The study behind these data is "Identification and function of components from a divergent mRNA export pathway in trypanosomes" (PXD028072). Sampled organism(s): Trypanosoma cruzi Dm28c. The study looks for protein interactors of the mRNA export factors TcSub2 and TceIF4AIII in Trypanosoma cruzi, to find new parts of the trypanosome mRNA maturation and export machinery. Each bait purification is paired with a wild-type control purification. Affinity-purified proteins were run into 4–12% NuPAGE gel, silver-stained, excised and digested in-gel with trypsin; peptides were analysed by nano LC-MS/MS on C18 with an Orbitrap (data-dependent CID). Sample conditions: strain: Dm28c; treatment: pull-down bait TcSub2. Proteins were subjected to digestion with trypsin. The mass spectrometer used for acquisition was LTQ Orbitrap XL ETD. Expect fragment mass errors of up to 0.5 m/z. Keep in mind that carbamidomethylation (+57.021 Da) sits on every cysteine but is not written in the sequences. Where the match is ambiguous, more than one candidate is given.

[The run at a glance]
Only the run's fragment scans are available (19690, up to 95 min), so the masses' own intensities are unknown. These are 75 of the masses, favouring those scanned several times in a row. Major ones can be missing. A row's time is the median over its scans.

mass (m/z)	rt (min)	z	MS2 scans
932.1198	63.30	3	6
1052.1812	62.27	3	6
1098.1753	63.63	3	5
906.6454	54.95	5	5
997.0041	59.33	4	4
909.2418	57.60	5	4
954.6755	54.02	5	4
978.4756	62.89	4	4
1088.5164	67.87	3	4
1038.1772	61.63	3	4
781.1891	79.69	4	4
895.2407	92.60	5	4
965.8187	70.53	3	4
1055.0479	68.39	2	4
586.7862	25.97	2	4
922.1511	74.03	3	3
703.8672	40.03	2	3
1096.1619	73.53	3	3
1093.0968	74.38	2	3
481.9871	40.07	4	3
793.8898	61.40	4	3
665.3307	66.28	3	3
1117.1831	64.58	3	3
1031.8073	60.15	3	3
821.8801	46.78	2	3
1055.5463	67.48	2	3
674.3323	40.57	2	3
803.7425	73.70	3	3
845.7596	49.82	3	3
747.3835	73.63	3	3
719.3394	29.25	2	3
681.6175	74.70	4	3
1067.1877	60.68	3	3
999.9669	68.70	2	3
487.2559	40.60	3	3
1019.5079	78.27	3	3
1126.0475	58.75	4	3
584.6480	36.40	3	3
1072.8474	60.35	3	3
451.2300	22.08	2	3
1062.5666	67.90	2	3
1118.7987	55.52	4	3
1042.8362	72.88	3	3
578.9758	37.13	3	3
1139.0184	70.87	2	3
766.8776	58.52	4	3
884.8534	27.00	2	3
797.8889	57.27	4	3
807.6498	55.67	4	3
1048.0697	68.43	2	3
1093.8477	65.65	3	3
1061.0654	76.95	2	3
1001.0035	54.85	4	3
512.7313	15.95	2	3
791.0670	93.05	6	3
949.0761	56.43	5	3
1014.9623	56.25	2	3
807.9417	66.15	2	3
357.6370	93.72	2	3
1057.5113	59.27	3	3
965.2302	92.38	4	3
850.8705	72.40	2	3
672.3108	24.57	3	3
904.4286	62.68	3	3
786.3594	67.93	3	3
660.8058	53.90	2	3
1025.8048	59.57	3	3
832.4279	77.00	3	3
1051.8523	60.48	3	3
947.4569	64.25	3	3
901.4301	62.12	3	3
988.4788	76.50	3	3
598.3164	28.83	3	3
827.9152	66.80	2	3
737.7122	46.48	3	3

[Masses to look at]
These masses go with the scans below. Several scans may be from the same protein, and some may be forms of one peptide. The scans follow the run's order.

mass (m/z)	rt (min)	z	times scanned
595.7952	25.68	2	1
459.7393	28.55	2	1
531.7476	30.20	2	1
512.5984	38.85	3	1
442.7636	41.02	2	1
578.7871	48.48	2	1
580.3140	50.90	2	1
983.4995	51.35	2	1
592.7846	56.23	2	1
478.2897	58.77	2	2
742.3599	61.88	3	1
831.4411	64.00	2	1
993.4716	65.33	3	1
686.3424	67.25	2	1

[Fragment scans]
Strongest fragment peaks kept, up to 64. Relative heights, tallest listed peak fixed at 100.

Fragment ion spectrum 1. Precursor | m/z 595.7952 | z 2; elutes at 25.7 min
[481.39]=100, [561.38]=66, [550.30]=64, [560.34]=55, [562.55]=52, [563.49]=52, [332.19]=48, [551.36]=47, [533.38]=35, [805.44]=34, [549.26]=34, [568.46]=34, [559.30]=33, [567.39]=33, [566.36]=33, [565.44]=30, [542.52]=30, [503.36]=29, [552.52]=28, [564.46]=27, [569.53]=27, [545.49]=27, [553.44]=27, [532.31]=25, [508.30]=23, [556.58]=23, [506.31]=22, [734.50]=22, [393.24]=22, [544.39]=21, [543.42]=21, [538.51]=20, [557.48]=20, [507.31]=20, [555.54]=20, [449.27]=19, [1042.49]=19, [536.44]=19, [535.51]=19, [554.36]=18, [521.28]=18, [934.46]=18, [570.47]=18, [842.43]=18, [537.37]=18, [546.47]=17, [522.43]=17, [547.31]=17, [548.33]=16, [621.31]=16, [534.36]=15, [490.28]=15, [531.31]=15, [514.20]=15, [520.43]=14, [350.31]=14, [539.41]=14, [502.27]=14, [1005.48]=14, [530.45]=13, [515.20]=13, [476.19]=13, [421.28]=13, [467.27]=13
Best hit: NAAEALDCAKK
Confidence: 90%
Peak assignments: 503.36 y9^2; 506.31 y4; 621.31 y5; 734.50 y6; 805.44 y7; 934.46 y8; 1005.48 y9

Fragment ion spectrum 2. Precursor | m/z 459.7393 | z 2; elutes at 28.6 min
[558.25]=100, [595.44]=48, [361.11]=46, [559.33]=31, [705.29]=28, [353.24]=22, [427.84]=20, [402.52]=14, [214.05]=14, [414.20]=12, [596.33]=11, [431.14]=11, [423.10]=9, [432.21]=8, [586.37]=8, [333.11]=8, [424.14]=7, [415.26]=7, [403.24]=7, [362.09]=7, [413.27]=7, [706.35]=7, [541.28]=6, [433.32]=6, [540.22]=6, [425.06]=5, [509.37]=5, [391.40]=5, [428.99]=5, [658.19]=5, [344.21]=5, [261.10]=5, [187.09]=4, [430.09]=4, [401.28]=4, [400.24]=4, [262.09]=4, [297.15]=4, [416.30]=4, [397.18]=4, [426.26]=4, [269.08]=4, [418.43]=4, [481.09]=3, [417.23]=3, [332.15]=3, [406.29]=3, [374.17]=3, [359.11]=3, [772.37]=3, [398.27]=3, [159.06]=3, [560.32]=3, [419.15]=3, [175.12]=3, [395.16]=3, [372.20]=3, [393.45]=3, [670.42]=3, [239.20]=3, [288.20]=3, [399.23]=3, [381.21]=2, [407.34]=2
Best hit: GGVM[+15.9949]PSLNK
Confidence: 99%
Peak assignments: 214.05 b3; 261.10 y2; 353.24 y6^2; 361.11 b4; 362.09 b4+i; 374.17 y3; 402.52 y7^2; 431.14 y8^2; 540.22 y5-H2O; 541.28 y5-NH3; 558.25 y5; 559.33 y5+i; 658.19 b7; 705.29 y6; 706.35 y6+i; 772.37 b8

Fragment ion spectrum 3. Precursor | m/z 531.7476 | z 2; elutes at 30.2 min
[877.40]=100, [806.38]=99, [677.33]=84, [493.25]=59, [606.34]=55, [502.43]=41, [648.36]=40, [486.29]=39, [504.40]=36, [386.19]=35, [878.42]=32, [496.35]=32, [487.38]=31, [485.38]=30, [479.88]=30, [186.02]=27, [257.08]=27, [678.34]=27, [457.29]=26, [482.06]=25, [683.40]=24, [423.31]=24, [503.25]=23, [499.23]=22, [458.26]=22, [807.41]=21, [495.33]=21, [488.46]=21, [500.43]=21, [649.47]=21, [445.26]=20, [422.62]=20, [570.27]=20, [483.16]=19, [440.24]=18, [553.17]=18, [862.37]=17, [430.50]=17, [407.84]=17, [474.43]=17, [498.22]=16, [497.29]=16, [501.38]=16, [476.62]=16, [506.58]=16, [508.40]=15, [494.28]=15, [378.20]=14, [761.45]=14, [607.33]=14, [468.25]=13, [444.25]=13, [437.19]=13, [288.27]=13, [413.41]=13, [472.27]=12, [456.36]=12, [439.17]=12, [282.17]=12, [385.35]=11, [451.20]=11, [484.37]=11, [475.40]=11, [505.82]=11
Relative to scan 1, the neutral mass is about 128.10 Da lighter. Moved by the same mass: that scan's y4 to 378.20 (y3 here), y5 to 493.25 (y4 here), y6 to 606.34 (y5 here), y7 to 677.33 (y6 here), y8 to 806.38 (y7 here).
Best hit: NAAEALDCAK
Confidence: 99%
Peak assignments: 186.02 b2; 257.08 b3; 378.20 y3; 386.19 b4; 439.17 b5-H2O or y8^2; 457.29 b5; 493.25 y4; 494.28 y4+i; 570.27 b6; 606.34 y5; 607.33 y5+i; 677.33 y6; 678.34 y6+i; 806.38 y7; 807.41 y7+i; 877.40 y8; 878.42 y8+i

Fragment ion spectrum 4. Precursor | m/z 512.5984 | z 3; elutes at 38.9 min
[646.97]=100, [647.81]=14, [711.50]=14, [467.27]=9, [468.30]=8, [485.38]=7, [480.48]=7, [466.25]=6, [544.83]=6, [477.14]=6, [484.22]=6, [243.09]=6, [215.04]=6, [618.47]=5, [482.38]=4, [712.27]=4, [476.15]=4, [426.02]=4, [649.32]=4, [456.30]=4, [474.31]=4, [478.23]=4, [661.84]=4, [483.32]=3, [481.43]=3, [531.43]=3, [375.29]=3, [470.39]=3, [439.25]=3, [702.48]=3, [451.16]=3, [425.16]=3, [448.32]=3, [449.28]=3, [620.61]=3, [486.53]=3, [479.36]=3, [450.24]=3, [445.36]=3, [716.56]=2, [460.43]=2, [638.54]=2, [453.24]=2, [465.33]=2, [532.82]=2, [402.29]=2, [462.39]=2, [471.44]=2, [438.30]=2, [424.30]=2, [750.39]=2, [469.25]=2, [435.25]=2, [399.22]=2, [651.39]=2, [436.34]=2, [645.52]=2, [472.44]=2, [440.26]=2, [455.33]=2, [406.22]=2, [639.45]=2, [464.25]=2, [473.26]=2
Best hit: none found

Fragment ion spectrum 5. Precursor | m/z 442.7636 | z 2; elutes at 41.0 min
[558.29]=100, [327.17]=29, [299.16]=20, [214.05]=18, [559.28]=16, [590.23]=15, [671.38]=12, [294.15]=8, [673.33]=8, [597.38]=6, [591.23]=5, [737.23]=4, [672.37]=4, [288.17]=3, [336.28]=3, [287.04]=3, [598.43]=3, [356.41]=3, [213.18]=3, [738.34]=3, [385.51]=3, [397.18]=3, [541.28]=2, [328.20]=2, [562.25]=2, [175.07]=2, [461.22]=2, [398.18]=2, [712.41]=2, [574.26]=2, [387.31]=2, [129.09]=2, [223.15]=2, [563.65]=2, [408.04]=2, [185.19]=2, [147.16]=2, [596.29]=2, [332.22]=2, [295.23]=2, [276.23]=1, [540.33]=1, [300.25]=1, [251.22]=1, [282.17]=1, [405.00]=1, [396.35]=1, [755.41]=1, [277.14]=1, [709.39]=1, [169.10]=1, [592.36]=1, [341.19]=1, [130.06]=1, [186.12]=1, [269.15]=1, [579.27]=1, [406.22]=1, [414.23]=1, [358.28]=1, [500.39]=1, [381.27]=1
Best hit: GGVIPSLNK
Confidence: 95%
Peak assignments: 214.05 b3; 299.16 a4; 327.17 b4; 336.28 y6^2; 461.22 y4; 541.28 y5-NH3; 558.29 y5; 559.28 y5+i; 671.38 y6; 672.37 y6+i; 738.34 b8

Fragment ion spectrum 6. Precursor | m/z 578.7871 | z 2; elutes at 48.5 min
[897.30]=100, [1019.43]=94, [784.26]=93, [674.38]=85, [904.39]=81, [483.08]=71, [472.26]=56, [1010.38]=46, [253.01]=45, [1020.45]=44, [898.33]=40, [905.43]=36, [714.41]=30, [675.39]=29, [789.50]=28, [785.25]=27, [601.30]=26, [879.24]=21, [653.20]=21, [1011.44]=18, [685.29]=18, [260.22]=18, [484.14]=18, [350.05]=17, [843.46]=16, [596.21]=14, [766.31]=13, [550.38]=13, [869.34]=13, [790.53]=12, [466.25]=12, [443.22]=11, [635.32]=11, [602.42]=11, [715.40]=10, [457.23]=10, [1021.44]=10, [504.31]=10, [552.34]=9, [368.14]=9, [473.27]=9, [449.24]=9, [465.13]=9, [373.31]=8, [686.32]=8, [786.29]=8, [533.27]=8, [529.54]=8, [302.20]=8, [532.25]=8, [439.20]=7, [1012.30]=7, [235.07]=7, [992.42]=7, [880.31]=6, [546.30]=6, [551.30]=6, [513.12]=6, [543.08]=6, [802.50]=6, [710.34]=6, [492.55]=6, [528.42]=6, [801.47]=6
Best hit: HDDDLGMLLK
Confidence: 99%
Peak assignments: 235.07 b2-H2O; 253.01 b2; 260.22 y2; 350.05 b3-H2O; 368.14 b3; 373.31 y3; 449.24 b8^2; 465.13 b4-H2O; 483.08 b4; 484.14 b4+i; 504.31 y4; 596.21 b5; 653.20 b6; 674.38 y6; 675.39 y6+i; 766.31 b7-H2O; 784.26 b7; 785.25 b7+i; 789.50 y7; 790.53 y7+i; 869.34 a8; 879.24 b8-H2O; 897.30 b8; 898.33 b8+i; 904.39 y8; 905.43 y8+i; 992.42 b9-H2O; 1010.38 b9; 1011.44 b9+i; 1019.43 y9; 1020.45 y9+i

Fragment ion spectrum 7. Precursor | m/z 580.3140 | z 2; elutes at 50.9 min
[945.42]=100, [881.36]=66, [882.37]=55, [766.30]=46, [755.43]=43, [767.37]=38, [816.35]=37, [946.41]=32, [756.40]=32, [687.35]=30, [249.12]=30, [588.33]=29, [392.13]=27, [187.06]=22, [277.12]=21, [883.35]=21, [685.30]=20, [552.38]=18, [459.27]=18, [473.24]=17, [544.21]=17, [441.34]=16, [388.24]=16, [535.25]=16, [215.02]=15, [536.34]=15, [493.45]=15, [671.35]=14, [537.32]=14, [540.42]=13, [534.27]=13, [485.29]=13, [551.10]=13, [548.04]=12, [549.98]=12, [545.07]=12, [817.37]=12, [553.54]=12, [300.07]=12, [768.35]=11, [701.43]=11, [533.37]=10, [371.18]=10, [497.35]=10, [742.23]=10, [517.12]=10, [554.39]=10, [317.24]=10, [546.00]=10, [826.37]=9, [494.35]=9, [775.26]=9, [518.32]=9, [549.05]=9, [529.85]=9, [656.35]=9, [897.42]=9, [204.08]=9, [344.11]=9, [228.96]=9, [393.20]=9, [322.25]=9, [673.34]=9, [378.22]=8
Best hit: TLEEVEAALGK
Confidence: 99%
Peak assignments: 187.06 a2 or y2-NH3; 204.08 y2; 215.02 b2; 317.24 y3; 344.11 b3; 371.18 y4-NH3; 388.24 y4; 459.27 y5; 473.24 b4 or y9^2; 529.85 y10^2; 588.33 y6; 687.35 y7; 816.35 y8; 817.37 y8+i; 945.42 y9; 946.41 y9+i

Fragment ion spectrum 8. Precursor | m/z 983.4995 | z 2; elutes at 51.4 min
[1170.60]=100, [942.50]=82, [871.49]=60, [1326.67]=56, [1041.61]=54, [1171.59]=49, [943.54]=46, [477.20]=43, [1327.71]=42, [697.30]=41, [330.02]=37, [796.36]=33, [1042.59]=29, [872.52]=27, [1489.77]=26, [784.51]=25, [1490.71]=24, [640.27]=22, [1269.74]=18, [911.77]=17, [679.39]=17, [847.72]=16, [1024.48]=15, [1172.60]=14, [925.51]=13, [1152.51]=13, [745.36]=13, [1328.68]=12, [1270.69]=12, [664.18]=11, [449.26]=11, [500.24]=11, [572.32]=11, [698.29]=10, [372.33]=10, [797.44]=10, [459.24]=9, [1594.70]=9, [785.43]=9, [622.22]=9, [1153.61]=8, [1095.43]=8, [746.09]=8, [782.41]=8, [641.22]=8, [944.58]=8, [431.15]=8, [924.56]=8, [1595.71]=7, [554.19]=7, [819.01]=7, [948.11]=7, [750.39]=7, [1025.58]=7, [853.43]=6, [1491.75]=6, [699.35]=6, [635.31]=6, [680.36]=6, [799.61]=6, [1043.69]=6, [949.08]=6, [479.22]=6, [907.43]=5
Best hit: [+42.0106]-TEGFYGVEVASGQQVKPK
Confidence: 99%
Peak assignments: 330.02 b3; 372.33 y3; 449.26 a4; 459.24 b4-H2O; 477.20 b4; 622.22 b5-H2O; 635.31 y12^2; 640.27 b5; 641.22 b5+i; 664.18 y13^2; 679.39 b6-H2O; 680.36 b6-H2O+i; 697.30 b6; 698.29 b6+i; 745.36 y14^2; 784.51 y7; 785.43 y7+i; 796.36 b7; 797.44 b7+i; 819.01 y15^2; 847.72 y16^2; 871.49 y8; 872.52 y8+i; 907.43 b8-H2O; 924.56 y9-H2O; 925.51 y9-NH3 or b8; 942.50 y9; 943.54 y9+i; 1024.48 b9; 1025.58 b9+i; 1041.61 y10; 1042.59 y10+i; 1095.43 b10; 1170.60 y11; 1171.59 y11+i; 1269.74 y12; 1270.69 y12+i; 1326.67 y13; 1327.71 y13+i; 1489.77 y14; 1490.71 y14+i; 1594.70 b15; 1595.71 b15+i

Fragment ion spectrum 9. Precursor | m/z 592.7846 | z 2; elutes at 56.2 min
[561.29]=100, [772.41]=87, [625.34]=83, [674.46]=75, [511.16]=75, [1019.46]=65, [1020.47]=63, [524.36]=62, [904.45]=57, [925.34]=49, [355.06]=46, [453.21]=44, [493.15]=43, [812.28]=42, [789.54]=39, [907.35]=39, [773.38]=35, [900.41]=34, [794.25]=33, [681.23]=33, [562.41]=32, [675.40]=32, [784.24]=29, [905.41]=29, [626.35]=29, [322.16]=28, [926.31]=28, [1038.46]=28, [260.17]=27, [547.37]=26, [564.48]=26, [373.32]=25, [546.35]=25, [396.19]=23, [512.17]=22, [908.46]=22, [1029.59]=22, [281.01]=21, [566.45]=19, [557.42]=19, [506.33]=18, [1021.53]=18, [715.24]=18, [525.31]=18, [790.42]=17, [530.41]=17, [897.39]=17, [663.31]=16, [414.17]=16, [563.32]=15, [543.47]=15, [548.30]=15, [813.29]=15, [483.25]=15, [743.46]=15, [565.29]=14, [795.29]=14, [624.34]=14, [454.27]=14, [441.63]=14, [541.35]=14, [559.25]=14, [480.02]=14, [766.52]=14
Compared with scan 6, the neutral mass is about 27.99 Da heavier. Shared peaks include that scan's y2, y3, y6, y7, y8 and y9. Moved by the same mass: scan 6's b2 to 281.01, b3 to 396.19, b4 to 511.16, b5 to 624.34, b6 to 681.23.
Best hit: [+27.9949]-HDDDLGMLLK
Confidence: 90%
Peak assignments: 260.17 y2; 281.01 b2; 373.32 y3; 396.19 b3; 453.21 y8^2; 493.15 b4-H2O; 511.16 b4; 512.17 b4+i; 561.29 y5; 562.41 y5+i; 624.34 b5; 663.31 b6-H2O; 674.46 y6; 675.40 y6+i; 681.23 b6; 784.24 a7; 789.54 y7; 790.42 y7+i; 794.25 b7-H2O; 795.29 b7-H2O+i; 812.28 b7; 813.29 b7+i; 897.39 a8; 904.45 y8; 905.41 y8+i; 907.35 b8-H2O; 908.46 b8-H2O+i; 925.34 b8; 926.31 b8+i; 1019.46 y9; 1038.46 b9

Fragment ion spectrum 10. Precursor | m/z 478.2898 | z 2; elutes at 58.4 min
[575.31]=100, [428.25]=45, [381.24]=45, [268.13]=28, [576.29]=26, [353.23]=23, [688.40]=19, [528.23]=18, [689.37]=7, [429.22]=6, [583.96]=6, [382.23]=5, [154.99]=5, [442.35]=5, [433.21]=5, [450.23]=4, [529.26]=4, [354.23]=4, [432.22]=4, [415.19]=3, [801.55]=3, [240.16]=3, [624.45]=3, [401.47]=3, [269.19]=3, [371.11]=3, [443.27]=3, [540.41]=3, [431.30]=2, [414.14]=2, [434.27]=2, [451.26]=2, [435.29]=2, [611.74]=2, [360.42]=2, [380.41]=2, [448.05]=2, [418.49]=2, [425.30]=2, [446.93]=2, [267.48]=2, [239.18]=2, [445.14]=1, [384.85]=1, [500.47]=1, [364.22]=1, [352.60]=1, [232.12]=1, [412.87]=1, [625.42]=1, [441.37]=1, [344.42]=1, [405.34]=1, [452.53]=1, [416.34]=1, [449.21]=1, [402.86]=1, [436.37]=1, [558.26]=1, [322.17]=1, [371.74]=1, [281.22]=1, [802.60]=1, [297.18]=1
Best hit: [+26.0157]-AGLIFPVGR
Confidence: 85%
Peak assignments: 154.99 b2; 240.16 a3; 268.13 b3; 353.23 a4; 381.24 b4; 382.23 b4+i; 428.25 y4; 429.22 y4+i; 528.23 b5; 529.26 b5+i; 575.31 y5; 576.29 y5+i; 688.40 y6; 689.37 y6+i; 801.55 y7; 802.60 y7+i

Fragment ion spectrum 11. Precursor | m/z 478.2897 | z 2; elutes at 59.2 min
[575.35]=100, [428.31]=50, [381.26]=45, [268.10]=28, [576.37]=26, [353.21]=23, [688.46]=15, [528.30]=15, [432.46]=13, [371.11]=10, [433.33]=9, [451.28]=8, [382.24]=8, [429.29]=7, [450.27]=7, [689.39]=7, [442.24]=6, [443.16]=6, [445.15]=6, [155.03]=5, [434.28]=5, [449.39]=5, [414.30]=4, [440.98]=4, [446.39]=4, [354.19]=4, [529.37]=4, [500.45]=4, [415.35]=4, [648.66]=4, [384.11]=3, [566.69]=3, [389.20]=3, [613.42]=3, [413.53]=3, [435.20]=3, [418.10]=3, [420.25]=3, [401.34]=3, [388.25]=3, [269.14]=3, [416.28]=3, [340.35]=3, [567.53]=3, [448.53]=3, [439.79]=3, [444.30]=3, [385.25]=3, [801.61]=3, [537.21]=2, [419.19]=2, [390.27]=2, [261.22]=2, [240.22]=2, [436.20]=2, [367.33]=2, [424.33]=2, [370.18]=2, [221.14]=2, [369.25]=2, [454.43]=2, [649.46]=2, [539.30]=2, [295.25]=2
The same precursor as scan 10. The peaks in common include scan 10's b2, b3, b4, b5, y4, y5 and y6.
Best hit: [+26.0157]-AGLIFPVGR
Confidence: 90%
Peak assignments: 155.03 b2; 240.22 a3; 268.10 b3; 353.21 a4; 381.26 b4; 382.24 b4+i; 428.31 y4; 429.29 y4+i; 528.30 b5; 529.37 b5+i; 575.35 y5; 576.37 y5+i; 688.46 y6; 689.39 y6+i

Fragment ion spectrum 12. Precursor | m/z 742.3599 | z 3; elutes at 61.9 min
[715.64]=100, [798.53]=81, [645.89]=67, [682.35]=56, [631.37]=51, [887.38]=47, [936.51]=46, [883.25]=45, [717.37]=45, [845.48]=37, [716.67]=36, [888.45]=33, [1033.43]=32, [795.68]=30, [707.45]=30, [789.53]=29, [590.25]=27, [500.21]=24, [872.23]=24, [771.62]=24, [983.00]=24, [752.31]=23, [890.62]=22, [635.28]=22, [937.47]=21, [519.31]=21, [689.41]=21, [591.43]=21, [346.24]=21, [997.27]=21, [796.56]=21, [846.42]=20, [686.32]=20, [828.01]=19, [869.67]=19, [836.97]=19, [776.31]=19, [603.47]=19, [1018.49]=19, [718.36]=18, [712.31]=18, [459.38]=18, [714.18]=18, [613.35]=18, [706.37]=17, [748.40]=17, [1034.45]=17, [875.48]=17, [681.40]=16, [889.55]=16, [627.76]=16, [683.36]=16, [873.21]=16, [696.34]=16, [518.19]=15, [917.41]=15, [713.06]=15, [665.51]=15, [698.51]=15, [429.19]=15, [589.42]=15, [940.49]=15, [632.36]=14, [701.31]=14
Best hit: TASPMFIGSAEGGMGIEELAQK at M+1
Confidence: 90%
Peak assignments: 346.24 y3; 459.38 y4; 631.37 y12^2; 635.28 b6; 717.37 y6; 718.36 y6+i; 748.40 b7; 795.68 y16^2; 883.25 b18^2; 887.38 y8; 888.45 y8+i; 983.00 y19^2; 1018.49 y9

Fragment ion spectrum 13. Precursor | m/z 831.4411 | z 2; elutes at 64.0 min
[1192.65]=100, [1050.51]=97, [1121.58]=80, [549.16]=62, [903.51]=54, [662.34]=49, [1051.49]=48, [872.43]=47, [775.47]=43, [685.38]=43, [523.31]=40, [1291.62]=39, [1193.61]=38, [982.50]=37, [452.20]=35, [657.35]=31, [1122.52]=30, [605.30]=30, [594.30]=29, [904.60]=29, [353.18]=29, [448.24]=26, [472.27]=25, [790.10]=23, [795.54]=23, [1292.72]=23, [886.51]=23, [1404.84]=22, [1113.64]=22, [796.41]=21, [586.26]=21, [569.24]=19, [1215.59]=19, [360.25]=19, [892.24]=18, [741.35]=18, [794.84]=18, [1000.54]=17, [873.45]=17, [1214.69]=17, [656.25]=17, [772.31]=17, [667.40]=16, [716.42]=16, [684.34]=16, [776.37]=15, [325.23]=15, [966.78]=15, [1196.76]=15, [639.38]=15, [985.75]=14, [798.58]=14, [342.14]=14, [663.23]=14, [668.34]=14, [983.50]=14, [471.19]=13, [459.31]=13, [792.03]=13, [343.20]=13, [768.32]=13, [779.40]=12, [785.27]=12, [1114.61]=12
Best hit: EQIVAAFQIITGDEK
Confidence: 99%
Peak assignments: 353.18 b3-H2O; 448.24 y4; 452.20 y8^2 or b4-H2O; 523.31 b5-H2O; 549.16 y5; 594.30 b6-H2O; 662.34 y6; 663.23 y6+i; 741.35 b7-H2O; 775.47 y7; 776.37 y7+i; 903.51 y8; 904.60 y8+i; 982.50 b9-H2O; 1000.54 b9; 1050.51 y9; 1051.49 y9+i; 1113.64 b10; 1114.61 b10+i; 1121.58 y10; 1122.52 y10+i; 1192.65 y11; 1193.61 y11+i; 1196.76 b11-H2O; 1214.69 b11; 1291.62 y12; 1292.72 y12+i; 1404.84 y13

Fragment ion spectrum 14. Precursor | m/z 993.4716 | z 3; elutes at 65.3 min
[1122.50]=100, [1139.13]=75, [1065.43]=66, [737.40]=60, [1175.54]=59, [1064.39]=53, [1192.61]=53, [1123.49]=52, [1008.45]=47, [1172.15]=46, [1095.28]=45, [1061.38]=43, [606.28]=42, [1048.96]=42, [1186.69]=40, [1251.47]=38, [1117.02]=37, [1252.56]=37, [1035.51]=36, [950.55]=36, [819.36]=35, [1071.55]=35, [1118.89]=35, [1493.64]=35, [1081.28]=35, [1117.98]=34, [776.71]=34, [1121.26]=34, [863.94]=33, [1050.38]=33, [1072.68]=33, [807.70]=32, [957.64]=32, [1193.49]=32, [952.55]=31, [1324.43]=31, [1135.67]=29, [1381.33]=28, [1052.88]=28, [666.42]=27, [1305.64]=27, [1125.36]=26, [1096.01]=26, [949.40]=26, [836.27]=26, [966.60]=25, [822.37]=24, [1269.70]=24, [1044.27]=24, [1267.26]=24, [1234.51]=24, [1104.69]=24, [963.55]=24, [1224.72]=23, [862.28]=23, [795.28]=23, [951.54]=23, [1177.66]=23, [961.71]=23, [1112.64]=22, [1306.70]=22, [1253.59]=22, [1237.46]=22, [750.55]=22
Best hit: SKDCTQVEINPLVELENGDVMCIDAK at M+1
Confidence: 99%
Peak assignments: 606.28 y5; 737.40 y6; 807.70 b14^2; 819.36 b7; 836.27 y7; 863.94 b15^2; 1008.45 y9; 1061.38 b9; 1071.55 b19^2; 1121.26 b20^2; 1122.50 y10; 1123.49 y10+i; 1175.54 b10; 1177.66 b21-H2O^2; 1186.69 b21^2; 1234.51 y11-NH3; 1251.47 y11; 1252.56 y11+i; 1324.43 y23^2; 1493.64 y13

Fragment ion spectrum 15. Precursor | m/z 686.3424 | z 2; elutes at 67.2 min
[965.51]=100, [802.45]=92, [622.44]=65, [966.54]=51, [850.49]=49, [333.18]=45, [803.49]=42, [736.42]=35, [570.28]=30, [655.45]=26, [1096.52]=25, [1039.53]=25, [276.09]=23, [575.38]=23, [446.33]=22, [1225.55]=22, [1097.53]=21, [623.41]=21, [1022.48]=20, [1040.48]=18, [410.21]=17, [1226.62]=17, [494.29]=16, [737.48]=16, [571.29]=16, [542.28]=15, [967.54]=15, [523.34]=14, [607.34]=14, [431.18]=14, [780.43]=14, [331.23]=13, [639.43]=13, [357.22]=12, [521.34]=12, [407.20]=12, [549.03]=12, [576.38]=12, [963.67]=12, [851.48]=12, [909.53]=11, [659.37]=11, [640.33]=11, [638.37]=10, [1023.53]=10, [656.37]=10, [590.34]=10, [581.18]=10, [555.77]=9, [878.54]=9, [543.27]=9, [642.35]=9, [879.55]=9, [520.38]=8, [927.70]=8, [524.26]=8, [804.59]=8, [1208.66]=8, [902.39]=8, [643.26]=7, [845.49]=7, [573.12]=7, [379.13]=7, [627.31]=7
Best hit: GAFMYLNELWK
Confidence: 99%
Peak assignments: 276.09 b3; 333.18 y2; 379.13 a4; 407.20 b4; 446.33 y3; 542.28 a5; 549.03 y8^2; 570.28 b5; 575.38 y4; 622.44 y9^2; 780.43 b7-NH3; 802.45 y6; 803.49 y6+i; 965.51 y7; 966.54 y7+i; 1022.48 b9-NH3; 1023.53 b9-NH3+i; 1039.53 b9; 1040.48 b9+i; 1096.52 y8; 1097.53 y8+i; 1208.66 b10-NH3; 1225.55 b10

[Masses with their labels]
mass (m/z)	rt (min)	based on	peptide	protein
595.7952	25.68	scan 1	NAAEALDCAKK	Succinate--CoA ligase [ADP-forming] subunit beta, mitochondrial (A0A2V2V0C8)
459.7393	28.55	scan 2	GGVM[+15.9949]PSLNK	Histone H2A (P35066)
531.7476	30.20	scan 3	NAAEALDCAK	Succinate--CoA ligase [ADP-forming] subunit beta, mitochondrial (A0A2V2V0C8)
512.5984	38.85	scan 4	unknown	-
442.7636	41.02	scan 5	GGVIPSLNK	a variant or close relative of Histone H2A (P35066)
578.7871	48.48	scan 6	HDDDLGMLLK	Histone H2A (P35066)
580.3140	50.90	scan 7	TLEEVEAALGK	Succinate--CoA ligase [ADP-forming] subunit beta, mitochondrial (A0A2V2V0C8)
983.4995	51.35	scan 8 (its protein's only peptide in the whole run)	[+42.0106]-TEGFYGVEVASGQQVKPK	Putative nucleolar RNA-binding protein (A0A2V2UYC6) (rests on one peptide)
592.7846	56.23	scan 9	[+27.9949]-HDDDLGMLLK	Histone H2A (P35066)
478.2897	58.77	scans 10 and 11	[+26.0157]-AGLIFPVGR	Histone H2A (P35066)
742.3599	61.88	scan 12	TASPMFIGSAEGGMGIEELAQK at M+1	Succinate--CoA ligase [ADP-forming] subunit beta, mitochondrial (A0A2V2V0C8)
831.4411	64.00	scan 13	EQIVAAFQIITGDEK	Succinate--CoA ligase [ADP-forming] subunit beta, mitochondrial (A0A2V2V0C8)
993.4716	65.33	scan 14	SKDCTQVEINPLVELENGDVMCIDAK at M+1	Succinate--CoA ligase [ADP-forming] subunit beta, mitochondrial (A0A2V2V0C8)
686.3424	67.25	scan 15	GAFMYLNELWK	Ribosomal protein L15 (A0A2V2UK10)

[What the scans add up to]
- Scans 1, 3, 7, 12, 13 and 14: 6 peptides of Succinate--CoA ligase [ADP-forming] subunit beta, mitochondrial (C4B63_57g98, A0A2V2V0C8). These scans cover residues 47-57, 92-102, 146-167, 218-243 and 324-338 of its 418 residues.
- Scans 2, 5, 6, 9, 10 and 11: 4 peptides of Histone H2A (P35066) or of its close relatives.